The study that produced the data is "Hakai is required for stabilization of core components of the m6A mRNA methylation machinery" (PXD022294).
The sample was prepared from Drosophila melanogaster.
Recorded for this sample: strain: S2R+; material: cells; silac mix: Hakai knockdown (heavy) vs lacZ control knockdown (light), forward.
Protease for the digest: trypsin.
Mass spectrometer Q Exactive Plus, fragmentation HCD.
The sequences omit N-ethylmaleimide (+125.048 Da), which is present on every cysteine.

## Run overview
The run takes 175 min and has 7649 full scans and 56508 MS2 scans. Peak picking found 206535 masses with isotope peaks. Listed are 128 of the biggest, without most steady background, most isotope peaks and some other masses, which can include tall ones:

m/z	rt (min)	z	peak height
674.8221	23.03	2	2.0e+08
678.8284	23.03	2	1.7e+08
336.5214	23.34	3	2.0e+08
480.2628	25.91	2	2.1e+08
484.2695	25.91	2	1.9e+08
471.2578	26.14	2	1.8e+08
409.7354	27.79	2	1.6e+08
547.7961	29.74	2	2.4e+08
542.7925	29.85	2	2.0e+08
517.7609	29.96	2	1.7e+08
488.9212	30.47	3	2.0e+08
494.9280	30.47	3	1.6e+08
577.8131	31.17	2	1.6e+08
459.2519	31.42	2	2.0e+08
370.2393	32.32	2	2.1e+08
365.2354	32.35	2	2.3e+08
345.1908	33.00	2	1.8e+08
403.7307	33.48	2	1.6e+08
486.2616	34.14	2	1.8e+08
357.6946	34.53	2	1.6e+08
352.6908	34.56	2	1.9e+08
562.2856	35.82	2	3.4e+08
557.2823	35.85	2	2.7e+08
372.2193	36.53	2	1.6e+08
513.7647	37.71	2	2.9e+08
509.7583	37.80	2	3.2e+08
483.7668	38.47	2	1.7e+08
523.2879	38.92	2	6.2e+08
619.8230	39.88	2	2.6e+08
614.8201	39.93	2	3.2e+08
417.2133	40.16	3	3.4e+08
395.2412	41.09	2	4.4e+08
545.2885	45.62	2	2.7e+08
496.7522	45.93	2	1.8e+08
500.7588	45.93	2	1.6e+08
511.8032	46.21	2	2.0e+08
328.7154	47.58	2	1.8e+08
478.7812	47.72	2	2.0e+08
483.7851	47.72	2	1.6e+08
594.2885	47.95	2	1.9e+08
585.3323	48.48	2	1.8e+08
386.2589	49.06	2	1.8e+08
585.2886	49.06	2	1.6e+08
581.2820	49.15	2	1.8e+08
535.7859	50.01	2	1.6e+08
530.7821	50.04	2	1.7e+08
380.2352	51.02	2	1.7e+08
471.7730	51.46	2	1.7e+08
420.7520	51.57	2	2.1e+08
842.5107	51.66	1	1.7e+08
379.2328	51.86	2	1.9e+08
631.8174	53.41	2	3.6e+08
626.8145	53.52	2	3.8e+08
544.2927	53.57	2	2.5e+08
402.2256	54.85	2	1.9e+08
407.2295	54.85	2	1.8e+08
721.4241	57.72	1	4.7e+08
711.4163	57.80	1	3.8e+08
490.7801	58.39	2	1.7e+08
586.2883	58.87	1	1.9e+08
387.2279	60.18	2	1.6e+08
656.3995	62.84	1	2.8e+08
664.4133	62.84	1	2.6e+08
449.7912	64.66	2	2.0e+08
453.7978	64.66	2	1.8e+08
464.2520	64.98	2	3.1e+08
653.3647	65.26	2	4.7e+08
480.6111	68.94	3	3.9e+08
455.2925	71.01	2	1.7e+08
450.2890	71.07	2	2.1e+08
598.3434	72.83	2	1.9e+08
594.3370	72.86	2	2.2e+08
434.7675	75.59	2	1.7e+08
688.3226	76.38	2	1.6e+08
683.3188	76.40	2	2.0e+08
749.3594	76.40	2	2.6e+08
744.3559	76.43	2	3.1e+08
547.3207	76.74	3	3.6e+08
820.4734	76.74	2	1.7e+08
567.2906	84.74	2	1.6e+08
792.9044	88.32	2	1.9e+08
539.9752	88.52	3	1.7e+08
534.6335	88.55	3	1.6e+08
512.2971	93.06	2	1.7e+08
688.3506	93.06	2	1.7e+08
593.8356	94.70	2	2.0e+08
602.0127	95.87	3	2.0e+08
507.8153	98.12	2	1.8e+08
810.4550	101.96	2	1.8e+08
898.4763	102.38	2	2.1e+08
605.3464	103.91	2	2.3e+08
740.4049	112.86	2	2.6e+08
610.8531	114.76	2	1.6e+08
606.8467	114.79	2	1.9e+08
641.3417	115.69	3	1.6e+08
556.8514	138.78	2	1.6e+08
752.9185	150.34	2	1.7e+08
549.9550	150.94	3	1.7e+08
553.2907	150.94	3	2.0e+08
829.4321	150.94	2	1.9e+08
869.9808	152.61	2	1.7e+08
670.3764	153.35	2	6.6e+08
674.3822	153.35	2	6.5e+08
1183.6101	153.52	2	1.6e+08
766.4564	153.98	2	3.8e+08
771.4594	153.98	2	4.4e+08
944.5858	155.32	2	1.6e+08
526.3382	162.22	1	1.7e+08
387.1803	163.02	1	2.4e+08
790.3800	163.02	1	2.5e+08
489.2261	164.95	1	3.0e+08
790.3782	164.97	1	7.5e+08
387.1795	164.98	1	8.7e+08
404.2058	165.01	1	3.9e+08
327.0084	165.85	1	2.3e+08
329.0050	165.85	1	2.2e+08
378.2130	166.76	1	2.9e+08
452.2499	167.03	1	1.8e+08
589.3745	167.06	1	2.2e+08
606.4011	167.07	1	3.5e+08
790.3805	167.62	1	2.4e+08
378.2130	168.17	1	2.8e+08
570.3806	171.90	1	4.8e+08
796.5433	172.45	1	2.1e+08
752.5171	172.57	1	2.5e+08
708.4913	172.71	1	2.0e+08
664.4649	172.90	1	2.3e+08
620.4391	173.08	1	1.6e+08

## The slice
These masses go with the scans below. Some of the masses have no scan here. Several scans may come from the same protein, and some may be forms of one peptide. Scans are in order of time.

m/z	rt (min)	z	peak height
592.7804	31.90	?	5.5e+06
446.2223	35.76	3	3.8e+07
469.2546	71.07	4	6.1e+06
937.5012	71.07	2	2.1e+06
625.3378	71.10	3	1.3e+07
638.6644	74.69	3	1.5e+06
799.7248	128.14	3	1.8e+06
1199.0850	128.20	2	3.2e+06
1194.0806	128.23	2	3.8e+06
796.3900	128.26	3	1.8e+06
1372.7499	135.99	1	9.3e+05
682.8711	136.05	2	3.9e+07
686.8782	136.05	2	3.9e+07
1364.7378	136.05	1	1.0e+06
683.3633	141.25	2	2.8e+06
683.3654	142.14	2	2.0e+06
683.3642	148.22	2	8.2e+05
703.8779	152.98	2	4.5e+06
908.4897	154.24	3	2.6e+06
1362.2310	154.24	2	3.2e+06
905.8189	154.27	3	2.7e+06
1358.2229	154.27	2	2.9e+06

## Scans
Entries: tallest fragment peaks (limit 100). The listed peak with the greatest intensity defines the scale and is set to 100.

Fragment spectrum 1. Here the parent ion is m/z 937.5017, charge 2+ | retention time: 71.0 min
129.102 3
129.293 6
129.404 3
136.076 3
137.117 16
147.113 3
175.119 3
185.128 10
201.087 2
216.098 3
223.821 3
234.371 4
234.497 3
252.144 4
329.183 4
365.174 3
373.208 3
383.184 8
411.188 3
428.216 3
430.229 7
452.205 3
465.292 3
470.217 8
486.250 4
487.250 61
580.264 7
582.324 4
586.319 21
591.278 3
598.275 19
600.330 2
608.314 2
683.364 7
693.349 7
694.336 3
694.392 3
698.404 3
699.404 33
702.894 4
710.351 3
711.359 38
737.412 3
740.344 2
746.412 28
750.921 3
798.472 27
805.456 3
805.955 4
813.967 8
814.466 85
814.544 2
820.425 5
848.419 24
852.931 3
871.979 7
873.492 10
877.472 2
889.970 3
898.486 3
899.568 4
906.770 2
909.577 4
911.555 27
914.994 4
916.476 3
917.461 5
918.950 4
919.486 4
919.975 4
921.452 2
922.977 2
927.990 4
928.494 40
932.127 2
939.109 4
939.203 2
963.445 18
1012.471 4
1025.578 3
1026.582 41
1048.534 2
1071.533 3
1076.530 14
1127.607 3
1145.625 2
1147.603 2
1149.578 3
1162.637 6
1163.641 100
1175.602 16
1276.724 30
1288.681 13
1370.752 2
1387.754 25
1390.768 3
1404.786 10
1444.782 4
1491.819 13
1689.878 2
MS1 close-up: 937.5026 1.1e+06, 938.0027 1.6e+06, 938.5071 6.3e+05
Labelled peaks: 185.128 -> y1, 216.098 -> int. SQ, 252.144 -> int. DK[Label:13C(6)15N(2)], 329.183 -> int. SQI, 365.174 -> b3-H2O, 373.208 -> y3, 383.184 -> b3, 430.229 -> y4, 452.205 -> b4-H2O, 465.292 -> int. K[Label:13C(6)15N(2)]SQI, 470.217 -> b4, 487.250 -> y5, 580.264 -> b5-H2O, 582.324 -> y11^2+, 586.319 -> y6, 598.275 -> b5, 683.364 -> a6, 693.349 -> b6-H2O, 694.336 -> b6-NH3, 699.404 -> y7, 702.894 -> y13^2+, 711.359 -> b6, 737.412 -> y14-H2O^2+, 746.412 -> y14^2+, 798.472 -> y8, 805.456 -> y15-H2O^2+, 805.955 -> y15-NH3^2+, 814.466 -> y15^2+, 820.425 -> a7, 848.419 -> b7, 871.979 -> y16^2+, 911.555 -> y9, 928.494 -> precursor-H2O^2+, 963.445 -> b8, 1026.582 -> y10, 1048.534 -> a9, 1076.530 -> b9, 1145.625 -> y11-H2O, 1147.603 -> a10, 1163.641 -> y11, 1175.602 -> b10, 1276.724 -> y12, 1288.681 -> b11, 1387.754 -> b12, 1404.786 -> y13, 1444.782 -> b13, 1491.819 -> y14, 1689.878 -> b16
Hits:
- MDK[Label:13C(6)15N(2)]SQIHDIVLVGGSTR[Label:13C(6)15N(4)] (confidence 99%)
Protein: Heat shock protein 68 (Hsp68, O97125)

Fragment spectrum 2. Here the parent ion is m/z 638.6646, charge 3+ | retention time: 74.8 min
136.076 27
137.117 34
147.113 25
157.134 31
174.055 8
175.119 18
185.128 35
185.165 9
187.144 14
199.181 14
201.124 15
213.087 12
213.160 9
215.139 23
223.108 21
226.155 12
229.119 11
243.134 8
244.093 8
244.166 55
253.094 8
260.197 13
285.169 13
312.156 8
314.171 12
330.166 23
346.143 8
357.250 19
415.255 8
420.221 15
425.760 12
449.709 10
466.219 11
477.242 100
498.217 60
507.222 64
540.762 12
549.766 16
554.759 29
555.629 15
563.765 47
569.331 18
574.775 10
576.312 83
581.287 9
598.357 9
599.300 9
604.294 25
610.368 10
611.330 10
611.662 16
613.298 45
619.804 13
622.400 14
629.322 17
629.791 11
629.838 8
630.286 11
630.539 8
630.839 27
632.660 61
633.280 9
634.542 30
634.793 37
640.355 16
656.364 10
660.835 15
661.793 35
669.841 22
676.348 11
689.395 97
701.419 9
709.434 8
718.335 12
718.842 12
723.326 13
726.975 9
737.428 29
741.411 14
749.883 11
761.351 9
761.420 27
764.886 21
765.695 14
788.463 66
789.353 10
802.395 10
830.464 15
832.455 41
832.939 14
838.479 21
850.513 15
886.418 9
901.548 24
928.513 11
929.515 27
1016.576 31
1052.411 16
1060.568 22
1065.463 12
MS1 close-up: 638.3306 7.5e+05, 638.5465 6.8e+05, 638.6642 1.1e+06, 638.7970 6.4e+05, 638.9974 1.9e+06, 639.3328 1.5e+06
Labelled peaks: 175.119 -> y1, 420.221 -> y4, 449.709 -> b7^2+, 477.242 -> y5, 498.217 -> b8-H2O^2+, 507.222 -> b8^2+, 554.759 -> b9-H2O^2+, 563.765 -> b9^2+, 576.312 -> y6, 604.294 -> b10-H2O^2+, 613.298 -> b10^2+, 632.660 -> precursor-H2O^3+, 660.835 -> b11-H2O^2+, 669.841 -> b11^2+, 689.395 -> y7, 741.411 -> y14^2+, 761.351 -> b6, 788.463 -> y8, 901.548 -> y9, 1016.576 -> y10
Hits:
- [Acetyl]-M[Oxidation]DKSQIHDIVLVGGSTR (confidence 80%)
Protein: Heat shock protein 68 (Hsp68, O97125), if the peptide is right

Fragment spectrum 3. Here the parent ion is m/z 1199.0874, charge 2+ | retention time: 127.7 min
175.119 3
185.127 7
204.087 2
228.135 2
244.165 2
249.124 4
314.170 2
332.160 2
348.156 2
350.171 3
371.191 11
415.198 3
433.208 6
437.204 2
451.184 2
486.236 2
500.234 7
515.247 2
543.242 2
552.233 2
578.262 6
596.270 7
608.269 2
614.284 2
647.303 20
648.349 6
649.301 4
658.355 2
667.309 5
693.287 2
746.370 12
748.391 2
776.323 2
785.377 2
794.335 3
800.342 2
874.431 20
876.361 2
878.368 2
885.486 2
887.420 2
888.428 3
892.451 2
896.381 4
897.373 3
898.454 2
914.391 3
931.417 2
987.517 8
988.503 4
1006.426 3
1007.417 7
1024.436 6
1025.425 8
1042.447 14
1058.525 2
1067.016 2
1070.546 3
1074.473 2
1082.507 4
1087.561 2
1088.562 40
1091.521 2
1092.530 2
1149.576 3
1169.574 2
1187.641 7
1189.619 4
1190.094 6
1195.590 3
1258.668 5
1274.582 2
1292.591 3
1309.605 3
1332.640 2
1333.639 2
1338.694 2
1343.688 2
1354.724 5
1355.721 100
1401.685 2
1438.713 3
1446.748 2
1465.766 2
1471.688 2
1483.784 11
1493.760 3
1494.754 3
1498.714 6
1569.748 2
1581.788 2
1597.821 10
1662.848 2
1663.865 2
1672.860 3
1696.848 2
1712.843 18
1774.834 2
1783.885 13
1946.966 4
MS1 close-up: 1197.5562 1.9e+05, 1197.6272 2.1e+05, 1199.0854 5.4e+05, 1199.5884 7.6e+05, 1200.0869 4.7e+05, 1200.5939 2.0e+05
Labelled peaks: 185.127 -> y1, 228.135 -> int. QV, 249.124 -> b2, 314.170 -> y2, 332.160 -> b3-H2O, 350.171 -> b3, 371.191 -> y3, 433.208 -> b4-H2O, 437.204 -> int. TTYA, 451.184 -> int. TYAD, 500.234 -> y4, 596.270 -> b5-H2O, 614.284 -> b5, 647.303 -> y5, 667.309 -> b6-H2O, 746.370 -> y6, 800.342 -> b7, 874.431 -> y7, 892.451 -> y16^2+, 896.381 -> b8-H2O, 914.391 -> b8, 987.517 -> y8, 1024.436 -> b9-H2O, 1025.425 -> b9-NH3, 1042.447 -> b9, 1070.546 -> y9-H2O, 1088.562 -> y9, 1187.641 -> y10, 1258.668 -> y11, 1292.591 -> b12-NH3, 1309.605 -> b12, 1338.694 -> y12-NH3, 1355.721 -> y12, 1465.766 -> y13-H2O, 1483.784 -> y13, 1597.821 -> y14, 1712.843 -> y15, 1783.885 -> y16, 1946.966 -> y17
Hits:
- TFTTYADNQPAVTIQVFEGER[Label:13C(6)15N(4)] (confidence 99%)
Protein: Heat shock protein 68 (Hsp68, O97125)

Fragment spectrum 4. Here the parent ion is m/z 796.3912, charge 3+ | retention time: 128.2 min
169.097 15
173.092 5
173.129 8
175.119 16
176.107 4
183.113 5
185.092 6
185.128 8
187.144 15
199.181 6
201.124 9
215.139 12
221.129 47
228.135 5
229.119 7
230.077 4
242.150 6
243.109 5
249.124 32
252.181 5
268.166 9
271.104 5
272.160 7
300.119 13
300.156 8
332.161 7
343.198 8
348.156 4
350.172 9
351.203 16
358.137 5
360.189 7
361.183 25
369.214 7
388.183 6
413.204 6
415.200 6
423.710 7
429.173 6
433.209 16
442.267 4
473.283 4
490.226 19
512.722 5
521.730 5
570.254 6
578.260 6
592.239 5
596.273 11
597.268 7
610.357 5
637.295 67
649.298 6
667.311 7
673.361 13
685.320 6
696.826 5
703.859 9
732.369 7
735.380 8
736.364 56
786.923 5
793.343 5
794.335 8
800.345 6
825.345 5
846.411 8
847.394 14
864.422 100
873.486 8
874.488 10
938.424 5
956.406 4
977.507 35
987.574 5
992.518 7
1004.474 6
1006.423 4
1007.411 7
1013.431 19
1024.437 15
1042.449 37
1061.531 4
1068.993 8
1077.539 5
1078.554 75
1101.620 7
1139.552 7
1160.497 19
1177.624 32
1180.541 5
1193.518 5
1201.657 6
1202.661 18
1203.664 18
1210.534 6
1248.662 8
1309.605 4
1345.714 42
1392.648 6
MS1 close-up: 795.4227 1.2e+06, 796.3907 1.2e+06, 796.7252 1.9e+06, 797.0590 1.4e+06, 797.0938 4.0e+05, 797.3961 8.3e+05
Compared with scan 3, this peptide measures about 10.01 Da lighter. Recurring here: that scan's b2, b3, b7, b9 and b12. Moved by the same mass: scan 3's y1 to 175.119, y3 to 361.183, y4 to 490.226, y5 to 637.295, y6 to 736.364.
Labelled peaks: 169.097 -> int. PA, 173.129 -> int. VT-CO, 175.119 -> y1, 183.113 -> int. VT-H2O, 187.144 -> int. TI-CO, 201.124 -> int. VT, 215.139 -> int. TI, 221.129 -> a2, 228.135 -> int. QV, 230.077 -> int. DN, 242.150 -> int. IQ, 243.109 -> int. NQ, 249.124 -> b2, 268.166 -> int. PAV, 272.160 -> int. AVT, 332.161 -> b3-H2O, 343.198 -> int. TIQ, 350.172 -> b3, 358.137 -> int. DNQ, 361.183 -> y3, 369.214 -> int. PAVT, 423.710 -> y7-H2O^2+, 429.173 -> int. ADNQ, 433.209 -> b4-H2O, 442.267 -> int. VTIQ, 490.226 -> y4, 596.273 -> b5-H2O, 610.357 -> int. PAVTIQ, 637.295 -> y5, 667.311 -> b6-H2O, 673.361 -> y12^2+, 685.320 -> b6, 736.364 -> y6, 800.345 -> b7, 846.411 -> y7-H2O, 847.394 -> y7-NH3, 864.422 -> y7, 977.507 -> y8, 1024.437 -> b9-H2O, 1042.449 -> b9, 1061.531 -> y9-NH3, 1078.554 -> y9, 1177.624 -> y10, 1193.518 -> b11-NH3, 1210.534 -> b11, 1248.662 -> y11, 1309.605 -> b12, 1345.714 -> y12, 1392.648 -> b13-H2O
Hits:
- TFTTYADNQPAVTIQVFEGER (confidence 99%)
Protein: Heat shock protein 68 (Hsp68, O97125)

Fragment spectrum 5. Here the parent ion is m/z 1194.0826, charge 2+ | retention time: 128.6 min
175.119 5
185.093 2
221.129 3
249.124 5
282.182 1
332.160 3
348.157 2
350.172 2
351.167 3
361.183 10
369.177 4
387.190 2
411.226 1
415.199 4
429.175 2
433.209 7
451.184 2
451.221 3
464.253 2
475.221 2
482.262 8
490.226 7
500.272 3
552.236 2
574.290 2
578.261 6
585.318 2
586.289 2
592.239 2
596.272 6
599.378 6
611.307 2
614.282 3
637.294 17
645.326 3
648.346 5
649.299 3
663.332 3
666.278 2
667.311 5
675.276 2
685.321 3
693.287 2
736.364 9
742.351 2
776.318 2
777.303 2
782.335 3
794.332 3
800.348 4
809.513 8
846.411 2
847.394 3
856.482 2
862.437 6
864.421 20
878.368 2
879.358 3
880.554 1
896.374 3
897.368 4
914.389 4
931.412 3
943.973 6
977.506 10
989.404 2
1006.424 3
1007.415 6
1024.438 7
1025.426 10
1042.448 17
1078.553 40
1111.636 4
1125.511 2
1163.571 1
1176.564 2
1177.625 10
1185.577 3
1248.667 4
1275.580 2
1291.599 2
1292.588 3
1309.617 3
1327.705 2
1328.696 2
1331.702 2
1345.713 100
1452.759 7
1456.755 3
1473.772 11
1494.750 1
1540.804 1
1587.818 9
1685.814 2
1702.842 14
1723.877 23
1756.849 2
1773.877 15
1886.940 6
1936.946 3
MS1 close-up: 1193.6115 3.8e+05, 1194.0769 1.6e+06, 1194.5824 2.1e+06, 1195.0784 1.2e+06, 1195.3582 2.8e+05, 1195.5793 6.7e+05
The same neutral mass as scan 4, in a different charge state and at about the same time. Recurring here: that scan's y5, y6, y7, y8, y9, y10, y11 and y12.
Labelled peaks: 175.119 -> y1, 221.129 -> a2, 249.124 -> b2, 332.160 -> b3-H2O, 350.172 -> b3, 361.183 -> y3, 429.175 -> int. ADNQ, 433.209 -> b4-H2O, 451.184 -> int. TYAD, 451.221 -> b4, 490.226 -> y4, 586.289 -> a5, 596.272 -> b5-H2O, 614.282 -> b5, 637.294 -> y5, 667.311 -> b6-H2O, 685.321 -> b6, 736.364 -> y6, 782.335 -> b7-H2O, 800.348 -> b7, 846.411 -> y7-H2O, 847.394 -> y7-NH3, 864.421 -> y7, 896.374 -> b8-H2O, 897.368 -> b8-NH3, 914.389 -> b8, 977.506 -> y8, 1024.438 -> b9-H2O, 1025.426 -> b9-NH3, 1042.448 -> b9, 1078.553 -> y9, 1177.625 -> y10, 1185.577 -> precursor-NH3^2+, 1248.667 -> y11, 1291.599 -> b12-H2O, 1292.588 -> b12-NH3, 1309.617 -> b12, 1327.705 -> y12-H2O, 1328.696 -> y12-NH3, 1345.713 -> y12, 1456.755 -> y13-NH3, 1473.772 -> y13, 1587.818 -> y14, 1685.814 -> y15-NH3, 1702.842 -> y15, 1756.849 -> y16-NH3, 1773.877 -> y16, 1936.946 -> y17
Hits:
- TFTTYADNQPAVTIQVFEGER (confidence 99%)
Protein: Heat shock protein 68 (Hsp68, O97125)

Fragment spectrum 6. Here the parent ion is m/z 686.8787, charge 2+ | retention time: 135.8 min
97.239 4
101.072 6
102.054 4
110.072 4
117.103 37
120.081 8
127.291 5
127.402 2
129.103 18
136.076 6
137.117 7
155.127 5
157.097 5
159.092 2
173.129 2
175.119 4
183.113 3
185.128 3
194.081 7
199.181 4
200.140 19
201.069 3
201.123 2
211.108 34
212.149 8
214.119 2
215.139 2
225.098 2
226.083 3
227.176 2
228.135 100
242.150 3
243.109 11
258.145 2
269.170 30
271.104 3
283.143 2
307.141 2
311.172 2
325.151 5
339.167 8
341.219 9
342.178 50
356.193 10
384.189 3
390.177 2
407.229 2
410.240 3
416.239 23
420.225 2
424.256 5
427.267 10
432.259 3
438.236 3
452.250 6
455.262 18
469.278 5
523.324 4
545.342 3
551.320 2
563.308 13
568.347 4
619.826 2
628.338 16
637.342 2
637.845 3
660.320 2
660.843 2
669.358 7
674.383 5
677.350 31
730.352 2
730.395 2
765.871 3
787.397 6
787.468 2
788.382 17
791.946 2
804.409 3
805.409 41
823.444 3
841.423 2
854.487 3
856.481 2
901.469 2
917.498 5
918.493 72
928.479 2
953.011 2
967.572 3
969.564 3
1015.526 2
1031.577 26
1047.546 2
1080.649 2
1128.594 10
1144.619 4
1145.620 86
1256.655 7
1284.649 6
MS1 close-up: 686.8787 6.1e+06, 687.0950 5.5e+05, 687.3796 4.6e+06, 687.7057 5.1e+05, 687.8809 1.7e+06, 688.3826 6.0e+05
Labelled peaks: 101.072 -> Imm-Q, 120.081 -> Imm-F, 137.117 -> y1-H2O, 155.127 -> y1, 199.181 -> int. LL-CO, 200.140 -> a2, 211.108 -> b2-NH3, 212.149 -> y2, 227.176 -> int. LL, 228.135 -> b2, 242.150 -> int. LQ, 243.109 -> int. QN, 269.170 -> y3, 325.151 -> b3-NH3, 341.219 -> int. NLL, 342.178 -> b3, 356.193 -> int. QNL, 390.177 -> int. QNF, 416.239 -> y4, 427.267 -> a4, 438.236 -> b4-NH3, 455.262 -> b4, 469.278 -> int. QNLL, 551.320 -> b5-NH3, 563.308 -> y5, 568.347 -> b5, 637.342 -> y11^2+, 637.845 -> y11^2+ M+1, 660.320 -> y6-NH3, 677.350 -> y6, 788.382 -> y7-NH3, 805.409 -> y7, 901.469 -> y8-NH3, 918.493 -> y8, 1031.577 -> y9, 1128.594 -> y10-NH3, 1145.620 -> y10, 1256.655 -> y11-NH3
Hits:
- VQNLLQNFFGGK[Label:13C(6)15N(2)] (confidence 99%)
Protein: Heat shock protein 68 (Hsp68, O97125)

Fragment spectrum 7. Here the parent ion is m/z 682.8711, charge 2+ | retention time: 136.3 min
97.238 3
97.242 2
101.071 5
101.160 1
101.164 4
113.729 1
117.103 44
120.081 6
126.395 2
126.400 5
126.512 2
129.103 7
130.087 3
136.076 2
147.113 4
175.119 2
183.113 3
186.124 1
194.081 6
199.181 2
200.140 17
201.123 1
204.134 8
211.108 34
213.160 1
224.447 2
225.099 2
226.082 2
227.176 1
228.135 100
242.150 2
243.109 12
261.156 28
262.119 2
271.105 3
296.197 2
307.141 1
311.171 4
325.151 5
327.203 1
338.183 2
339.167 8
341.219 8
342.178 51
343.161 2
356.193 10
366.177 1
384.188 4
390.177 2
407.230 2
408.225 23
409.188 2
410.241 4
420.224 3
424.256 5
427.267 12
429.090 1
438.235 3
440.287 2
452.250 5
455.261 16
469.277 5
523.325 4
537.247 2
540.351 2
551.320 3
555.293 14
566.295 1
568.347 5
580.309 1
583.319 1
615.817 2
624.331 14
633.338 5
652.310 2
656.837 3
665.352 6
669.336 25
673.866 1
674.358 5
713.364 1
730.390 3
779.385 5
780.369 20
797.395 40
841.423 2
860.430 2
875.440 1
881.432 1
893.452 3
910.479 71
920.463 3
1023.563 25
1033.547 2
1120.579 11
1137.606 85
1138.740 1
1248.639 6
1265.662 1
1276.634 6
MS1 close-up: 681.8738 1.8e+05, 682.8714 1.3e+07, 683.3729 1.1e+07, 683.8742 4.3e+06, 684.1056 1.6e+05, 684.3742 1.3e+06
Compared with scan 6, this peptide measures about 8.02 Da lighter. The peaks in common include that scan's b2, b3, b4 and b5. Shifted by that mass: scan 6's y1 to 147.113, y2 to 204.134, y3 to 261.156, y4 to 408.225, y5 to 555.293.
Labelled peaks: 101.071 -> Imm-Q, 120.081 -> Imm-F, 129.103 -> y1-H2O, 130.087 -> y1-NH3, 147.113 -> y1, 186.124 -> y2-H2O, 199.181 -> int. LL-CO, 200.140 -> a2, 204.134 -> y2, 211.108 -> b2-NH3, 227.176 -> int. LL, 228.135 -> b2, 242.150 -> int. LQ, 243.109 -> int. QN, 261.156 -> y3, 262.119 -> int. NF, 325.151 -> b3-NH3, 341.219 -> int. NLL, 342.178 -> b3, 356.193 -> int. QNL, 390.177 -> int. QNF, 408.225 -> y4, 409.188 -> int. NFF, 427.267 -> a4, 438.235 -> b4-NH3, 455.261 -> b4, 469.277 -> int. QNLL, 537.247 -> int. QNFF, 540.351 -> a5, 551.320 -> b5-NH3, 555.293 -> y5, 568.347 -> b5, 633.338 -> y11^2+, 652.310 -> y6-NH3, 669.336 -> y6, 673.866 -> precursor-H2O^2+, 674.358 -> precursor-NH3^2+, 780.369 -> y7-NH3, 797.395 -> y7, 893.452 -> y8-NH3, 910.479 -> y8, 1023.563 -> y9, 1120.579 -> y10-NH3, 1137.606 -> y10, 1248.639 -> y11-NH3, 1265.662 -> y11
Hits:
- VQNLLQNFFGGK (confidence 99%)
Protein: Heat shock protein 68 (Hsp68, O97125)

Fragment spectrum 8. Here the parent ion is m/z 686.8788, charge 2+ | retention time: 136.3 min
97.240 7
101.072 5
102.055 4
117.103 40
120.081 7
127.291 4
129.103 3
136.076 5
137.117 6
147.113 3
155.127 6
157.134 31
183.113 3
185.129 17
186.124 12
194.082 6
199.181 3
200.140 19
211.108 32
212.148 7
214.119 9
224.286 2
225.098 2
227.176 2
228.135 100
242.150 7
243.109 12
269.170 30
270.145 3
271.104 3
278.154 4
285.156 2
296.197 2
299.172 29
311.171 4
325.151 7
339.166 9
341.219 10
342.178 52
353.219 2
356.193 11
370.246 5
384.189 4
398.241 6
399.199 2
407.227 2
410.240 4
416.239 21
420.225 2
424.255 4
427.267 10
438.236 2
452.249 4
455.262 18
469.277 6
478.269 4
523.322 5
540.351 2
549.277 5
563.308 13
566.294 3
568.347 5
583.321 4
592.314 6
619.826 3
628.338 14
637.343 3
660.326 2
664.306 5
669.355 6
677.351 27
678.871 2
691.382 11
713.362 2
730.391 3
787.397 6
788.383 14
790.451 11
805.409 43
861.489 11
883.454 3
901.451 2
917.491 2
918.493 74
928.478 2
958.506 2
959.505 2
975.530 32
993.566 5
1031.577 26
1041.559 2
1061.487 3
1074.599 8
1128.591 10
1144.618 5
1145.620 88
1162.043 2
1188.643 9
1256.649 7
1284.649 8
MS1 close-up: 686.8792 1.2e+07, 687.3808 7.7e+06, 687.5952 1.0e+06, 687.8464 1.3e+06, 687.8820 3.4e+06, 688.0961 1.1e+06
Same precursor as scan 6 and at about the same time. Shared peaks include that scan's y4, y5, y6, y7, y8, y9, y10 and y11^2+.
Labelled peaks: 101.072 -> Imm-Q, 120.081 -> Imm-F, 137.117 -> y1-H2O, 155.127 -> y1, 199.181 -> int. LL-CO, 200.140 -> a2, 211.108 -> b2-NH3, 212.148 -> y2, 227.176 -> int. LL, 228.135 -> b2, 242.150 -> int. LQ, 243.109 -> int. QN, 269.170 -> y3, 325.151 -> b3-NH3, 341.219 -> int. NLL, 342.178 -> b3, 356.193 -> int. QNL, 416.239 -> y4, 427.267 -> a4, 438.236 -> b4-NH3, 455.262 -> b4, 469.277 -> int. QNLL, 540.351 -> a5, 563.308 -> y5, 568.347 -> b5, 637.343 -> y11^2+, 660.326 -> y6-NH3, 677.351 -> y6, 788.383 -> y7-NH3, 805.409 -> y7, 918.493 -> y8, 1031.577 -> y9, 1128.591 -> y10-NH3, 1145.620 -> y10, 1256.649 -> y11-NH3
Hits:
- VQNLLQNFFGGK[Label:13C(6)15N(2)] (confidence 99%)
Protein: Heat shock protein 68 (Hsp68, O97125)

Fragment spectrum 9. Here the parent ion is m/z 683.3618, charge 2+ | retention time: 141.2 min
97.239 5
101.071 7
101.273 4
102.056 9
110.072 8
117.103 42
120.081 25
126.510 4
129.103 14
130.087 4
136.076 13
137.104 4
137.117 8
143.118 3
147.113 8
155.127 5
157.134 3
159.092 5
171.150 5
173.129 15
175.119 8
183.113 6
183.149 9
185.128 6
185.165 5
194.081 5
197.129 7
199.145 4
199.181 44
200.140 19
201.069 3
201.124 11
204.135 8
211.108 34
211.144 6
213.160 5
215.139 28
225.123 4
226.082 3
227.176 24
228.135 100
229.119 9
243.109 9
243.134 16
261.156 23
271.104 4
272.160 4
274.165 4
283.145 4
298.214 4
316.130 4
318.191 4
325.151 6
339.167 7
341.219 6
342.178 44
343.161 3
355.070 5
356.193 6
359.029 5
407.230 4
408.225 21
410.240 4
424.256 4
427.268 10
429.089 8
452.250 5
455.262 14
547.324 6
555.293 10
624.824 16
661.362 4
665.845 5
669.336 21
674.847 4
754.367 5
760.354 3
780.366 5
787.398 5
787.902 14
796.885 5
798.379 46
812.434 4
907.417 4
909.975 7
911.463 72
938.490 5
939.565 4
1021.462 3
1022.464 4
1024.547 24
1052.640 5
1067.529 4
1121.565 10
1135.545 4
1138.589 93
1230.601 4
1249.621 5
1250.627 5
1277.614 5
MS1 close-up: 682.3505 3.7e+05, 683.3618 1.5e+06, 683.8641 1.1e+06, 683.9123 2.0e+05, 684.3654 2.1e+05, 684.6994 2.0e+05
Against scan 7, this peptide measures about 0.98 Da heavier. Recurring here: scan 7's b3, b4, y1, y2, y3, y4, y5 and y6. Moved by the same mass: that scan's y7 to 798.379, y8 to 911.463, y9 to 1024.547, y10 to 1138.589.
Labelled peaks: 101.071 -> Imm-Q, 120.081 -> Imm-F, 129.103 -> y1-H2O, 130.087 -> y1-NH3, 147.113 -> y1, 199.181 -> int. LL-CO, 200.140 -> a2, 204.135 -> y2, 211.108 -> b2-NH3, 215.139 -> int. LQ[Deamidated]-CO, 227.176 -> int. LL, 228.135 -> b2, 243.109 -> int. QN, 243.134 -> int. LQ[Deamidated], 261.156 -> y3, 325.151 -> b3-NH3, 341.219 -> int. NLL, 342.178 -> b3, 356.193 -> int. QNL, 408.225 -> y4, 427.268 -> a4, 455.262 -> b4, 555.293 -> y5, 669.336 -> y6, 674.847 -> precursor-NH3^2+, 798.379 -> y7, 911.463 -> y8, 1024.547 -> y9, 1121.565 -> y10-NH3, 1138.589 -> y10, 1249.621 -> y11-NH3, 1250.627 -> y11-NH3 M+1
Hits:
- VQNLLQ[Deamidated]NFFGGK (confidence 99%)
Protein: Heat shock protein 68 (Hsp68, O97125)

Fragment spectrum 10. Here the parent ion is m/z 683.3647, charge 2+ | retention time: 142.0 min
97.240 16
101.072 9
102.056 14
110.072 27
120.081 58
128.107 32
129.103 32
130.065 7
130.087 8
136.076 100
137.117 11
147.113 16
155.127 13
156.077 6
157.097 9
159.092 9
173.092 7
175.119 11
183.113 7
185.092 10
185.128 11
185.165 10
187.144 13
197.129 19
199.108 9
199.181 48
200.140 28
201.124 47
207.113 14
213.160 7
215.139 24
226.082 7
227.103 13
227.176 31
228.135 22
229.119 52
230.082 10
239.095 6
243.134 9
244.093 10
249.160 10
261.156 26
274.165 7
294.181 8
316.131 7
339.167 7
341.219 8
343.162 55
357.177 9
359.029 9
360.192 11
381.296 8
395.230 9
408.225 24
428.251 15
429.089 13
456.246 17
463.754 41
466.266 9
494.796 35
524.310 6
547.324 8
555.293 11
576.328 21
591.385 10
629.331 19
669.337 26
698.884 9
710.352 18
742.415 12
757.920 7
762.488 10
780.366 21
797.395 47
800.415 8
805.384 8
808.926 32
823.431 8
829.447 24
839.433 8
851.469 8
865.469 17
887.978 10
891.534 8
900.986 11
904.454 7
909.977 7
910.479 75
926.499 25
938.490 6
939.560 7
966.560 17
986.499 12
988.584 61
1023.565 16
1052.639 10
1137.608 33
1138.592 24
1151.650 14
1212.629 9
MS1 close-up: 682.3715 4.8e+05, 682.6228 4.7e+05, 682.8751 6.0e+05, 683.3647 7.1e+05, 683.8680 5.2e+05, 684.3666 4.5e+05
The same precursor as scan 9. A modification may sit on another residue here, which would move the fragments between the two sites. The peaks in common include scan 9's y1, y3, y4, y5 and y6.
Labelled peaks: 101.072 -> Imm-Q, 120.081 -> Imm-F, 129.103 -> y1-H2O, 130.087 -> y1-NH3, 147.113 -> y1, 201.124 -> a2, 229.119 -> b2, 261.156 -> y3, 341.219 -> int. NLL, 343.162 -> b3, 357.177 -> int. Q[Deamidated]NL, 408.225 -> y4, 428.251 -> a4, 456.246 -> b4, 555.293 -> y5, 669.337 -> y6, 780.366 -> y7-NH3, 797.395 -> y7, 910.479 -> y8, 1023.565 -> y9, 1137.608 -> y10
Hits:
- VQ[Deamidated]NLLQNFFGGK (confidence 95%)
Protein: Heat shock protein 68 (Hsp68, O97125)

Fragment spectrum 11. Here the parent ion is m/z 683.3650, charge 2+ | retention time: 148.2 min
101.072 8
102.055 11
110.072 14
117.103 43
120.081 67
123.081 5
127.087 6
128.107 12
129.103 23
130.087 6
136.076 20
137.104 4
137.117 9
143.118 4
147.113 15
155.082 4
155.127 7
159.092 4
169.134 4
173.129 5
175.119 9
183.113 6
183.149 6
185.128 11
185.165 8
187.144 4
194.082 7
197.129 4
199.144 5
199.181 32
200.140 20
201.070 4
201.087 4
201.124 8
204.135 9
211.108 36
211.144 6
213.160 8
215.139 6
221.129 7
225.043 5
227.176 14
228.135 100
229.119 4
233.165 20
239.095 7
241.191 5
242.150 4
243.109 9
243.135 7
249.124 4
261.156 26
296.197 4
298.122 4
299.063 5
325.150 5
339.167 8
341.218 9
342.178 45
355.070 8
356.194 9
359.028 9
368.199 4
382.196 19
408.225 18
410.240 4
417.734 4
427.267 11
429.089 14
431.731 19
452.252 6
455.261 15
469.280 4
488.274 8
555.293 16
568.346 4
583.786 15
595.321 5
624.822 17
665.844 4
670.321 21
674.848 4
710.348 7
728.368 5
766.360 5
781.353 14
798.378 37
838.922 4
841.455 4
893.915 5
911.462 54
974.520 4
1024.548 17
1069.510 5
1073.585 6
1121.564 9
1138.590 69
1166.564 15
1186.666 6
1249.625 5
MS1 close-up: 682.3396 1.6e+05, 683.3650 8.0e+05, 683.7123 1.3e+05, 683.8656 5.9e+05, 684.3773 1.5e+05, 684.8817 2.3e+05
The same precursor as scan 10, but 6 min later. A modification may sit on another residue here, which would move the fragments between the two sites. Shared peaks include that scan's y1, y3, y4 and y5.
Labelled peaks: 101.072 -> Imm-Q, 120.081 -> Imm-F, 129.103 -> y1-H2O, 130.087 -> y1-NH3, 147.113 -> y1, 199.181 -> int. LL-CO, 200.140 -> a2, 204.135 -> y2, 211.108 -> b2-NH3, 227.176 -> int. LL, 228.135 -> b2, 242.150 -> int. LQ, 243.109 -> int. QN, 261.156 -> y3, 325.150 -> b3-NH3, 341.218 -> int. NLL, 342.178 -> b3, 356.194 -> int. QNL, 408.225 -> y4, 427.267 -> a4, 455.261 -> b4, 469.280 -> int. QNLL, 555.293 -> y5, 568.346 -> b5, 670.321 -> y6, 674.848 -> precursor-NH3^2+, 781.353 -> y7-NH3, 798.378 -> y7, 911.462 -> y8, 1024.548 -> y9, 1121.564 -> y10-NH3, 1138.590 -> y10, 1249.625 -> y11-NH3
Hits:
- VQNLLQN[Deamidated]FFGGK (confidence 99%)
Protein: Heat shock protein 68 (Hsp68, O97125)

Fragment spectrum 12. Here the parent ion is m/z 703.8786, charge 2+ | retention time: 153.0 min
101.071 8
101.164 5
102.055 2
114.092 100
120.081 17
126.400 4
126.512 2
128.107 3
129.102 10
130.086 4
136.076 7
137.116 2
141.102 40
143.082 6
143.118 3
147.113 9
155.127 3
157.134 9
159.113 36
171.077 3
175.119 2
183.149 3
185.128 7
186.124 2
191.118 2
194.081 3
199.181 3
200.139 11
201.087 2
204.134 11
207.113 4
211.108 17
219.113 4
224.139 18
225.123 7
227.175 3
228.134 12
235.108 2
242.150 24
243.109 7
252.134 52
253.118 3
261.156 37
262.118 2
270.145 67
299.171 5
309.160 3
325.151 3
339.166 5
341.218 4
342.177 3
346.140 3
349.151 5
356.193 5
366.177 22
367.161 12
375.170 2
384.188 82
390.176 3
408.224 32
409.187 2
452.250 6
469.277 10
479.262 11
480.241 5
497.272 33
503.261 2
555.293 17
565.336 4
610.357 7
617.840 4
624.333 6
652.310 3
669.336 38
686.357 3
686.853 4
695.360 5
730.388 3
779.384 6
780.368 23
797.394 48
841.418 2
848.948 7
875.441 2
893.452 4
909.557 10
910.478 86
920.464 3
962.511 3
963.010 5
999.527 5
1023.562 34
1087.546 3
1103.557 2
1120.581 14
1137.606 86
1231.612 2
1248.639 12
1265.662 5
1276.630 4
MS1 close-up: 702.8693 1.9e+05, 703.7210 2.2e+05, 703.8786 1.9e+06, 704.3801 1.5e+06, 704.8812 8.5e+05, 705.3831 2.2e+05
Relative to scan 7, the neutral mass is about 42.02 Da heavier. The peaks in common include scan 7's y4, y5, y6, y7, y8, y9, y10 and y11. Shifted by that mass: scan 7's b2 to 270.145, b3 to 384.188, b4 to 497.272, b5 to 610.357.
Labelled peaks: 101.071 -> Imm-Q, 114.092 -> a1, 120.081 -> Imm-F, 129.102 -> y1-H2O, 130.086 -> y1-NH3, 147.113 -> y1, 186.124 -> y2-H2O, 199.181 -> int. LL-CO, 200.139 -> int. NL-CO, 204.134 -> y2, 227.175 -> int. LL, 228.134 -> int. NL, 242.150 -> a2, 243.109 -> int. QN, 252.134 -> b2-H2O, 253.118 -> b2-NH3, 261.156 -> y3, 262.118 -> int. NF, 270.145 -> b2, 341.218 -> int. NLL, 356.193 -> a3, 366.177 -> b3-H2O, 367.161 -> b3-NH3, 384.188 -> b3, 390.176 -> int. QNF, 408.224 -> y4, 409.187 -> int. NFF, 469.277 -> a4, 479.262 -> b4-H2O, 480.241 -> b4-NH3, 497.272 -> b4, 503.261 -> int. LQNF, 555.293 -> y5, 610.357 -> b5, 652.310 -> y6-NH3, 669.336 -> y6, 695.360 -> precursor-NH3^2+, 780.368 -> y7-NH3, 797.394 -> y7, 893.452 -> y8-NH3, 910.478 -> y8, 999.527 -> b8, 1023.562 -> y9, 1120.581 -> y10-NH3, 1137.606 -> y10, 1248.639 -> y11-NH3, 1265.662 -> y11
Hits:
- [Acetyl]-VQNLLQNFFGGK (confidence 55%)
Protein: Heat shock protein 68 (Hsp68, O97125), if the peptide is right

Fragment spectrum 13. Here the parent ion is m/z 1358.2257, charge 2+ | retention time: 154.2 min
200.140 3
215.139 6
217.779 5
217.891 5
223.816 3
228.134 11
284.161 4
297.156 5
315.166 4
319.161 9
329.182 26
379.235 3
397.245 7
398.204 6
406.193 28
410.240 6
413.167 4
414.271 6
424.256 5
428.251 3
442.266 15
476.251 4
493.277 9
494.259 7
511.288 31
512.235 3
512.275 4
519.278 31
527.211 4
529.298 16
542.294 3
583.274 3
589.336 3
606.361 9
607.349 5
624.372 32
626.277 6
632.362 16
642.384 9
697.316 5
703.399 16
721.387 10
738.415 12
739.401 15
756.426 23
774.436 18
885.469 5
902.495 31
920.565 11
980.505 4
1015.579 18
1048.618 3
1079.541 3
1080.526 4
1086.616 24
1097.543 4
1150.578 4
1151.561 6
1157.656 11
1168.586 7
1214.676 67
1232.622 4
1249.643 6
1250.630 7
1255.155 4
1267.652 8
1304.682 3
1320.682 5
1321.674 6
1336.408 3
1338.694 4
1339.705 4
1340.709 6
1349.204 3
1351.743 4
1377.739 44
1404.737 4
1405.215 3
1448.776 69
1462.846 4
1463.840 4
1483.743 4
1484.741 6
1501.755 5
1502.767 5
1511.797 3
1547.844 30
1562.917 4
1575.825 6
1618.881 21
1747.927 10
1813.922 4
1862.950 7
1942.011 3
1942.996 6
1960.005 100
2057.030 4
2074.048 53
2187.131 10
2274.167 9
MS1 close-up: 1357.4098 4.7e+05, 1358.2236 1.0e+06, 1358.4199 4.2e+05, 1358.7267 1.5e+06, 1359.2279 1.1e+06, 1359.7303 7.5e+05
Labelled peaks: 200.140 -> int. LN-CO, 215.139 -> b2, 228.134 -> int. LN, 297.156 -> int. NLS-H2O, 315.166 -> int. NLS, 319.161 -> y3, 329.182 -> b3, 406.193 -> y4, 413.167 -> int. PDEA, 414.271 -> a4, 424.256 -> b4-H2O, 428.251 -> int. LNLS, 442.266 -> b4, 511.288 -> b5-H2O, 512.235 -> int. PDEAV, 512.275 -> b5-NH3, 519.278 -> y5, 529.298 -> b5, 583.274 -> int. PDEAVA, 624.372 -> b6-H2O, 632.362 -> y6, 642.384 -> b6, 703.399 -> y7, 738.415 -> b7-H2O, 739.401 -> b7-NH3, 756.426 -> b7, 774.436 -> y8, 885.469 -> y9-NH3, 902.495 -> y9, 980.505 -> y20^2+, 1015.579 -> y10, 1079.541 -> b10-H2O, 1080.526 -> b10-NH3, 1086.616 -> y11, 1097.543 -> b10, 1150.578 -> b11-H2O, 1151.561 -> b11-NH3, 1157.656 -> y12, 1168.586 -> b11, 1214.676 -> y13, 1249.643 -> b12-H2O, 1250.630 -> b12-NH3, 1267.652 -> b12, 1320.682 -> b13-H2O, 1321.674 -> b13-NH3, 1338.694 -> b13, 1339.705 -> b13 M+1, 1340.709 -> b13 M+2, 1349.204 -> precursor-H2O^2+, 1377.739 -> y14, 1448.776 -> y15, 1483.743 -> b14-H2O, 1484.741 -> b14-NH3, 1501.755 -> b14, 1502.767 -> b14 M+1, 1547.844 -> y16, 1618.881 -> y17, 1747.927 -> y18, 1813.922 -> b18, 1862.950 -> y19, 1960.005 -> y20, 2057.030 -> y21-NH3, 2074.048 -> y21, 2187.131 -> y22, 2274.167 -> y23
Hits:
- TLNLSINPDEAVAYGAAIQAAILSGDK (confidence 90%)
Protein: Heat shock protein 68 (Hsp68, O97125)

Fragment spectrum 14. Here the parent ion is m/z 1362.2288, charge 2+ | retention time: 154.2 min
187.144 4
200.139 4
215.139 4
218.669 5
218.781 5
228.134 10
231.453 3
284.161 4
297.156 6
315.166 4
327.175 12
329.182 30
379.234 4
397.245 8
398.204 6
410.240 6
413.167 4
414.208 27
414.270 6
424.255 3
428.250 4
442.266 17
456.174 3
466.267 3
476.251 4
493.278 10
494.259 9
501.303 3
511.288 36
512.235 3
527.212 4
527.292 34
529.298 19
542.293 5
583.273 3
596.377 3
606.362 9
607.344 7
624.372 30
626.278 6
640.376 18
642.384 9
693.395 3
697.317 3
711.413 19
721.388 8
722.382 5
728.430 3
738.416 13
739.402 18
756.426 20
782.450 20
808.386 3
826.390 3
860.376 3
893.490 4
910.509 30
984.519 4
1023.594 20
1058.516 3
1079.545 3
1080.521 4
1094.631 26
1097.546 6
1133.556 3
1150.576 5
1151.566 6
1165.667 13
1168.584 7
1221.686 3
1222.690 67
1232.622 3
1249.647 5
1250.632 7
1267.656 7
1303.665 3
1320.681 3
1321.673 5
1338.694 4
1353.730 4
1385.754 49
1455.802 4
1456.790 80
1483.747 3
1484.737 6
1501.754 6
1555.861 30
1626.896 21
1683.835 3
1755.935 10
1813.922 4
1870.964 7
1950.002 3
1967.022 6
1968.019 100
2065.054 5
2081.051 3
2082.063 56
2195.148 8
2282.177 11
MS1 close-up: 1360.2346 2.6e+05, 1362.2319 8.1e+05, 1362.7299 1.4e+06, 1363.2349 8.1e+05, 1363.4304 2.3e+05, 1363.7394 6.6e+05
Against scan 13, the neutral mass is about 8.01 Da heavier. The peaks in common include that scan's b6, b7, b10, b11, b12, b13, b14 and b18. Shifted by that mass: scan 13's y3 to 327.175, y4 to 414.208, y5 to 527.292, y6 to 640.376, y7 to 711.413.
Labelled peaks: 187.144 -> a2, 200.139 -> int. LN-CO, 215.139 -> b2, 228.134 -> int. LN, 297.156 -> int. NLS-H2O, 315.166 -> int. NLS, 327.175 -> y3, 329.182 -> b3, 413.167 -> int. PDEA, 414.208 -> y4, 414.270 -> a4, 424.255 -> b4-H2O, 428.250 -> int. LNLS, 442.266 -> b4, 456.174 -> int. NPDE, 501.303 -> a5, 511.288 -> b5-H2O, 512.235 -> int. PDEAV, 527.292 -> y5, 529.298 -> b5, 583.273 -> int. PDEAVA, 624.372 -> b6-H2O, 640.376 -> y6, 642.384 -> b6, 711.413 -> y7, 728.430 -> a7, 738.416 -> b7-H2O, 739.402 -> b7-NH3, 756.426 -> b7, 782.450 -> y8, 893.490 -> y9-NH3, 910.509 -> y9, 984.519 -> y20^2+, 1023.594 -> y10, 1079.545 -> b10-H2O, 1080.521 -> b10-NH3, 1094.631 -> y11, 1097.546 -> b10, 1150.576 -> b11-H2O, 1151.566 -> b11-NH3, 1165.667 -> y12, 1168.584 -> b11, 1222.690 -> y13, 1249.647 -> b12-H2O, 1250.632 -> b12-NH3, 1267.656 -> b12, 1320.681 -> b13-H2O, 1321.673 -> b13-NH3, 1338.694 -> b13, 1385.754 -> y14, 1456.790 -> y15, 1483.747 -> b14-H2O, 1484.737 -> b14-NH3, 1501.754 -> b14, 1555.861 -> y16, 1626.896 -> y17, 1683.835 -> b17-NH3, 1755.935 -> y18, 1813.922 -> b18, 1870.964 -> y19, 1950.002 -> y20-H2O, 1968.019 -> y20, 2082.063 -> y21, 2195.148 -> y22, 2282.177 -> y23
Hits:
- TLNLSINPDEAVAYGAAIQAAILSGDK[Label:13C(6)15N(2)] (confidence 99%)
Protein: Heat shock protein 68 (Hsp68, O97125)

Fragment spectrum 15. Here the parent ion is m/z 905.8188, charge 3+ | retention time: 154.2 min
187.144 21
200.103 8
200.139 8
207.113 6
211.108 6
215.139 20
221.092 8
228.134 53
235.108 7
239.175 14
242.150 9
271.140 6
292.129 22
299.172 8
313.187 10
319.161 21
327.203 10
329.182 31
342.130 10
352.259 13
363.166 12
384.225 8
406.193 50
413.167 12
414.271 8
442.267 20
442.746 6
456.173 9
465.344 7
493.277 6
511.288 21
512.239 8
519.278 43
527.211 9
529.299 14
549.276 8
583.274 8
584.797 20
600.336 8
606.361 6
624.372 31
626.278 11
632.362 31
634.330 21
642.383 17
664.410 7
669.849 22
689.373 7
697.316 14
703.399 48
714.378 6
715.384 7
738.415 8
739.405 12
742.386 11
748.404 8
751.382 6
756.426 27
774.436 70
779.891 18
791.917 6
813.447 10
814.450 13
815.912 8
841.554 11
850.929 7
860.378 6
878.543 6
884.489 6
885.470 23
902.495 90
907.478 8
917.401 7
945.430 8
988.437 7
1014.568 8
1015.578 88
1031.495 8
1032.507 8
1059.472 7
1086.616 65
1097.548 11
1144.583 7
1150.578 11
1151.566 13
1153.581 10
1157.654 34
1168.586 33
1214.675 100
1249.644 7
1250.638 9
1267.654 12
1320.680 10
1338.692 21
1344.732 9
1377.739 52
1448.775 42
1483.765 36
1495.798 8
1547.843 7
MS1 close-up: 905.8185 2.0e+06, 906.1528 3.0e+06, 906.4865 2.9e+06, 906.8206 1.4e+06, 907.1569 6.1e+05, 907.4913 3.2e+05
Same neutral mass as scan 13, at another charge and at about the same time. Recurring here: scan 13's y9, y10, y11, y12, y13, y14, y15 and y16.
Labelled peaks: 187.144 -> a2, 200.103 -> int. QA, 200.139 -> int. LN-CO, 207.113 -> int. AY-CO, 215.139 -> b2, 221.092 -> int. YG, 228.134 -> int. LN, 235.108 -> int. AY, 242.150 -> int. IQ, 271.140 -> int. QAA, 292.129 -> int. AYG, 313.187 -> int. AIQ, 319.161 -> y3, 329.182 -> b3, 342.130 -> int. PDE, 363.166 -> int. AYGA, 384.225 -> int. AAIQ, 406.193 -> y4, 413.167 -> int. PDEA, 414.271 -> a4, 442.267 -> b4, 442.746 -> y9-H2O^2+, 456.173 -> int. NPDE, 511.288 -> b5-H2O, 512.239 -> int. PDEAV, 519.278 -> y5, 529.299 -> b5, 583.274 -> int. PDEAVA, 624.372 -> b6-H2O, 632.362 -> y6, 642.383 -> b6, 689.373 -> y14^2+, 703.399 -> y7, 738.415 -> b7-H2O, 739.405 -> b7-NH3, 756.426 -> b7, 774.436 -> y8, 884.489 -> y9-H2O, 885.470 -> y9-NH3, 902.495 -> y9, 1015.578 -> y10, 1086.616 -> y11, 1097.548 -> b10, 1150.578 -> b11-H2O, 1151.566 -> b11-NH3, 1157.654 -> y12, 1168.586 -> b11, 1214.675 -> y13, 1249.644 -> b12-H2O, 1250.638 -> b12-NH3, 1267.654 -> b12, 1320.680 -> b13-H2O, 1338.692 -> b13, 1377.739 -> y14, 1448.775 -> y15, 1547.843 -> y16
Hits:
- TLNLSINPDEAVAYGAAIQAAILSGDK (confidence 90%)
Protein: Heat shock protein 68 (Hsp68, O97125)

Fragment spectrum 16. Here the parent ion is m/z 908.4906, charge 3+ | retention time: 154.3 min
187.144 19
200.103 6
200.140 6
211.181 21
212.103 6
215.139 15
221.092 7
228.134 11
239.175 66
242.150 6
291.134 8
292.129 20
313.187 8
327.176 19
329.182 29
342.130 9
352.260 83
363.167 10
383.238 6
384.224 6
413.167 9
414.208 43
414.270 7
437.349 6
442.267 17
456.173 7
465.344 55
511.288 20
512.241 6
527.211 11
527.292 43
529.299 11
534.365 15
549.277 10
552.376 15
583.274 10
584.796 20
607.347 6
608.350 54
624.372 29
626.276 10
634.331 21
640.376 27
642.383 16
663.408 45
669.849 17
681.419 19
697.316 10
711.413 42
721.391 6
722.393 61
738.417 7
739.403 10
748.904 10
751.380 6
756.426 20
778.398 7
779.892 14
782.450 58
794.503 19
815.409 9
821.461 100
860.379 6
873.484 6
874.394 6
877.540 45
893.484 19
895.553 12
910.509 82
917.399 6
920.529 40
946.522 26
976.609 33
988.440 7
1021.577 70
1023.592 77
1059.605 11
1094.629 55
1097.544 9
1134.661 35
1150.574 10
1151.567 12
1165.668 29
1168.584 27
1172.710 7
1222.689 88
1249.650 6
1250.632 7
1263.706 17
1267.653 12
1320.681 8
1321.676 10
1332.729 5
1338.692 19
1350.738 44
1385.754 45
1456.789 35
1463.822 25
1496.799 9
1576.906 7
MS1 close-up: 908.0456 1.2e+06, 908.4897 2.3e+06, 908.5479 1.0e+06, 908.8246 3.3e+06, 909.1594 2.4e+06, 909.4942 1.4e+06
Same neutral mass as scan 14, at another charge and at about the same time. Shared peaks include scan 14's y8, y9, y10, y11, y12, y13, y14 and y15.
Labelled peaks: 187.144 -> a2, 200.103 -> int. QA, 200.140 -> int. LN-CO, 212.103 -> int. NP, 215.139 -> b2, 221.092 -> int. YG, 228.134 -> int. LN, 242.150 -> int. IQ, 292.129 -> int. AYG, 313.187 -> int. AIQ, 327.176 -> y3, 329.182 -> b3, 342.130 -> int. PDE, 363.167 -> int. AYGA, 384.224 -> int. AAIQ, 413.167 -> int. PDEA, 414.208 -> y4, 414.270 -> a4, 442.267 -> b4, 456.173 -> int. NPDE, 511.288 -> b5-H2O, 527.292 -> y5, 529.299 -> b5, 583.274 -> int. PDEAVA, 624.372 -> b6-H2O, 640.376 -> y6, 642.383 -> b6, 711.413 -> y7, 738.417 -> b7-H2O, 739.403 -> b7-NH3, 756.426 -> b7, 782.450 -> y8, 893.484 -> y9-NH3, 910.509 -> y9, 1023.592 -> y10, 1094.629 -> y11, 1097.544 -> b10, 1150.574 -> b11-H2O, 1151.567 -> b11-NH3, 1165.668 -> y12, 1168.584 -> b11, 1222.689 -> y13, 1249.650 -> b12-H2O, 1250.632 -> b12-NH3, 1267.653 -> b12, 1320.681 -> b13-H2O, 1321.676 -> b13-H2O M+1, 1338.692 -> b13, 1385.754 -> y14, 1456.789 -> y15
Hits:
- TLNLSINPDEAVAYGAAIQAAILSGDK[Label:13C(6)15N(2)] (confidence 90%)
Protein: Heat shock protein 68 (Hsp68, O97125)

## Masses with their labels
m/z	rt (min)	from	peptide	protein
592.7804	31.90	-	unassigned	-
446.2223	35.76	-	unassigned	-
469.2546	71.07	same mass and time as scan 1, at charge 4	MDK[Label:13C(6)15N(2)]SQIHDIVLVGGSTR[Label:13C(6)15N(4)]	Hsp68
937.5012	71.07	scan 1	MDK[Label:13C(6)15N(2)]SQIHDIVLVGGSTR[Label:13C(6)15N(4)]	Hsp68
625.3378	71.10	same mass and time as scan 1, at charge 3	MDK[Label:13C(6)15N(2)]SQIHDIVLVGGSTR[Label:13C(6)15N(4)]	Hsp68
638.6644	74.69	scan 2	[Acetyl]-M[Oxidation]DKSQIHDIVLVGGSTR (uncertain)	Hsp68, if the peptide is right
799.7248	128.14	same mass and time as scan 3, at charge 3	TFTTYADNQPAVTIQVFEGER[Label:13C(6)15N(4)]	Hsp68
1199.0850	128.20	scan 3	TFTTYADNQPAVTIQVFEGER[Label:13C(6)15N(4)]	Hsp68
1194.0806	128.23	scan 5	TFTTYADNQPAVTIQVFEGER	Hsp68
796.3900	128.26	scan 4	TFTTYADNQPAVTIQVFEGER	Hsp68
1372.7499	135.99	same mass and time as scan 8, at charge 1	VQNLLQNFFGGK[Label:13C(6)15N(2)]	Hsp68
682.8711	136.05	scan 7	VQNLLQNFFGGK	Hsp68
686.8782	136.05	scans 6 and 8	VQNLLQNFFGGK[Label:13C(6)15N(2)]	Hsp68
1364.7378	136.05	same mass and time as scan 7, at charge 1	VQNLLQNFFGGK	Hsp68
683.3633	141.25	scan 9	VQNLLQ[Deamidated]NFFGGK	Hsp68
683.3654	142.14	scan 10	VQ[Deamidated]NLLQNFFGGK	Hsp68
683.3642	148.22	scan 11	VQNLLQN[Deamidated]FFGGK	Hsp68
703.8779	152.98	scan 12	[Acetyl]-VQNLLQNFFGGK (uncertain)	Hsp68, if the peptide is right
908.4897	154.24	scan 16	TLNLSINPDEAVAYGAAIQAAILSGDK[Label:13C(6)15N(2)]	Hsp68
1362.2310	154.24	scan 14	TLNLSINPDEAVAYGAAIQAAILSGDK[Label:13C(6)15N(2)]	Hsp68
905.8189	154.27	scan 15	TLNLSINPDEAVAYGAAIQAAILSGDK	Hsp68
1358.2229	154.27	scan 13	TLNLSINPDEAVAYGAAIQAAILSGDK	Hsp68

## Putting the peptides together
- Scans 1, 3, 4, 5, 6, 7, 8, 9, 10, 11, 13, 14, 15 and 16: 4 peptides of Heat shock protein 68 (Hsp68, O97125). These scans cover residues 324-340, 344-382 and 425-445 of its 635 residues. Scans 2 and 12 may belong here too.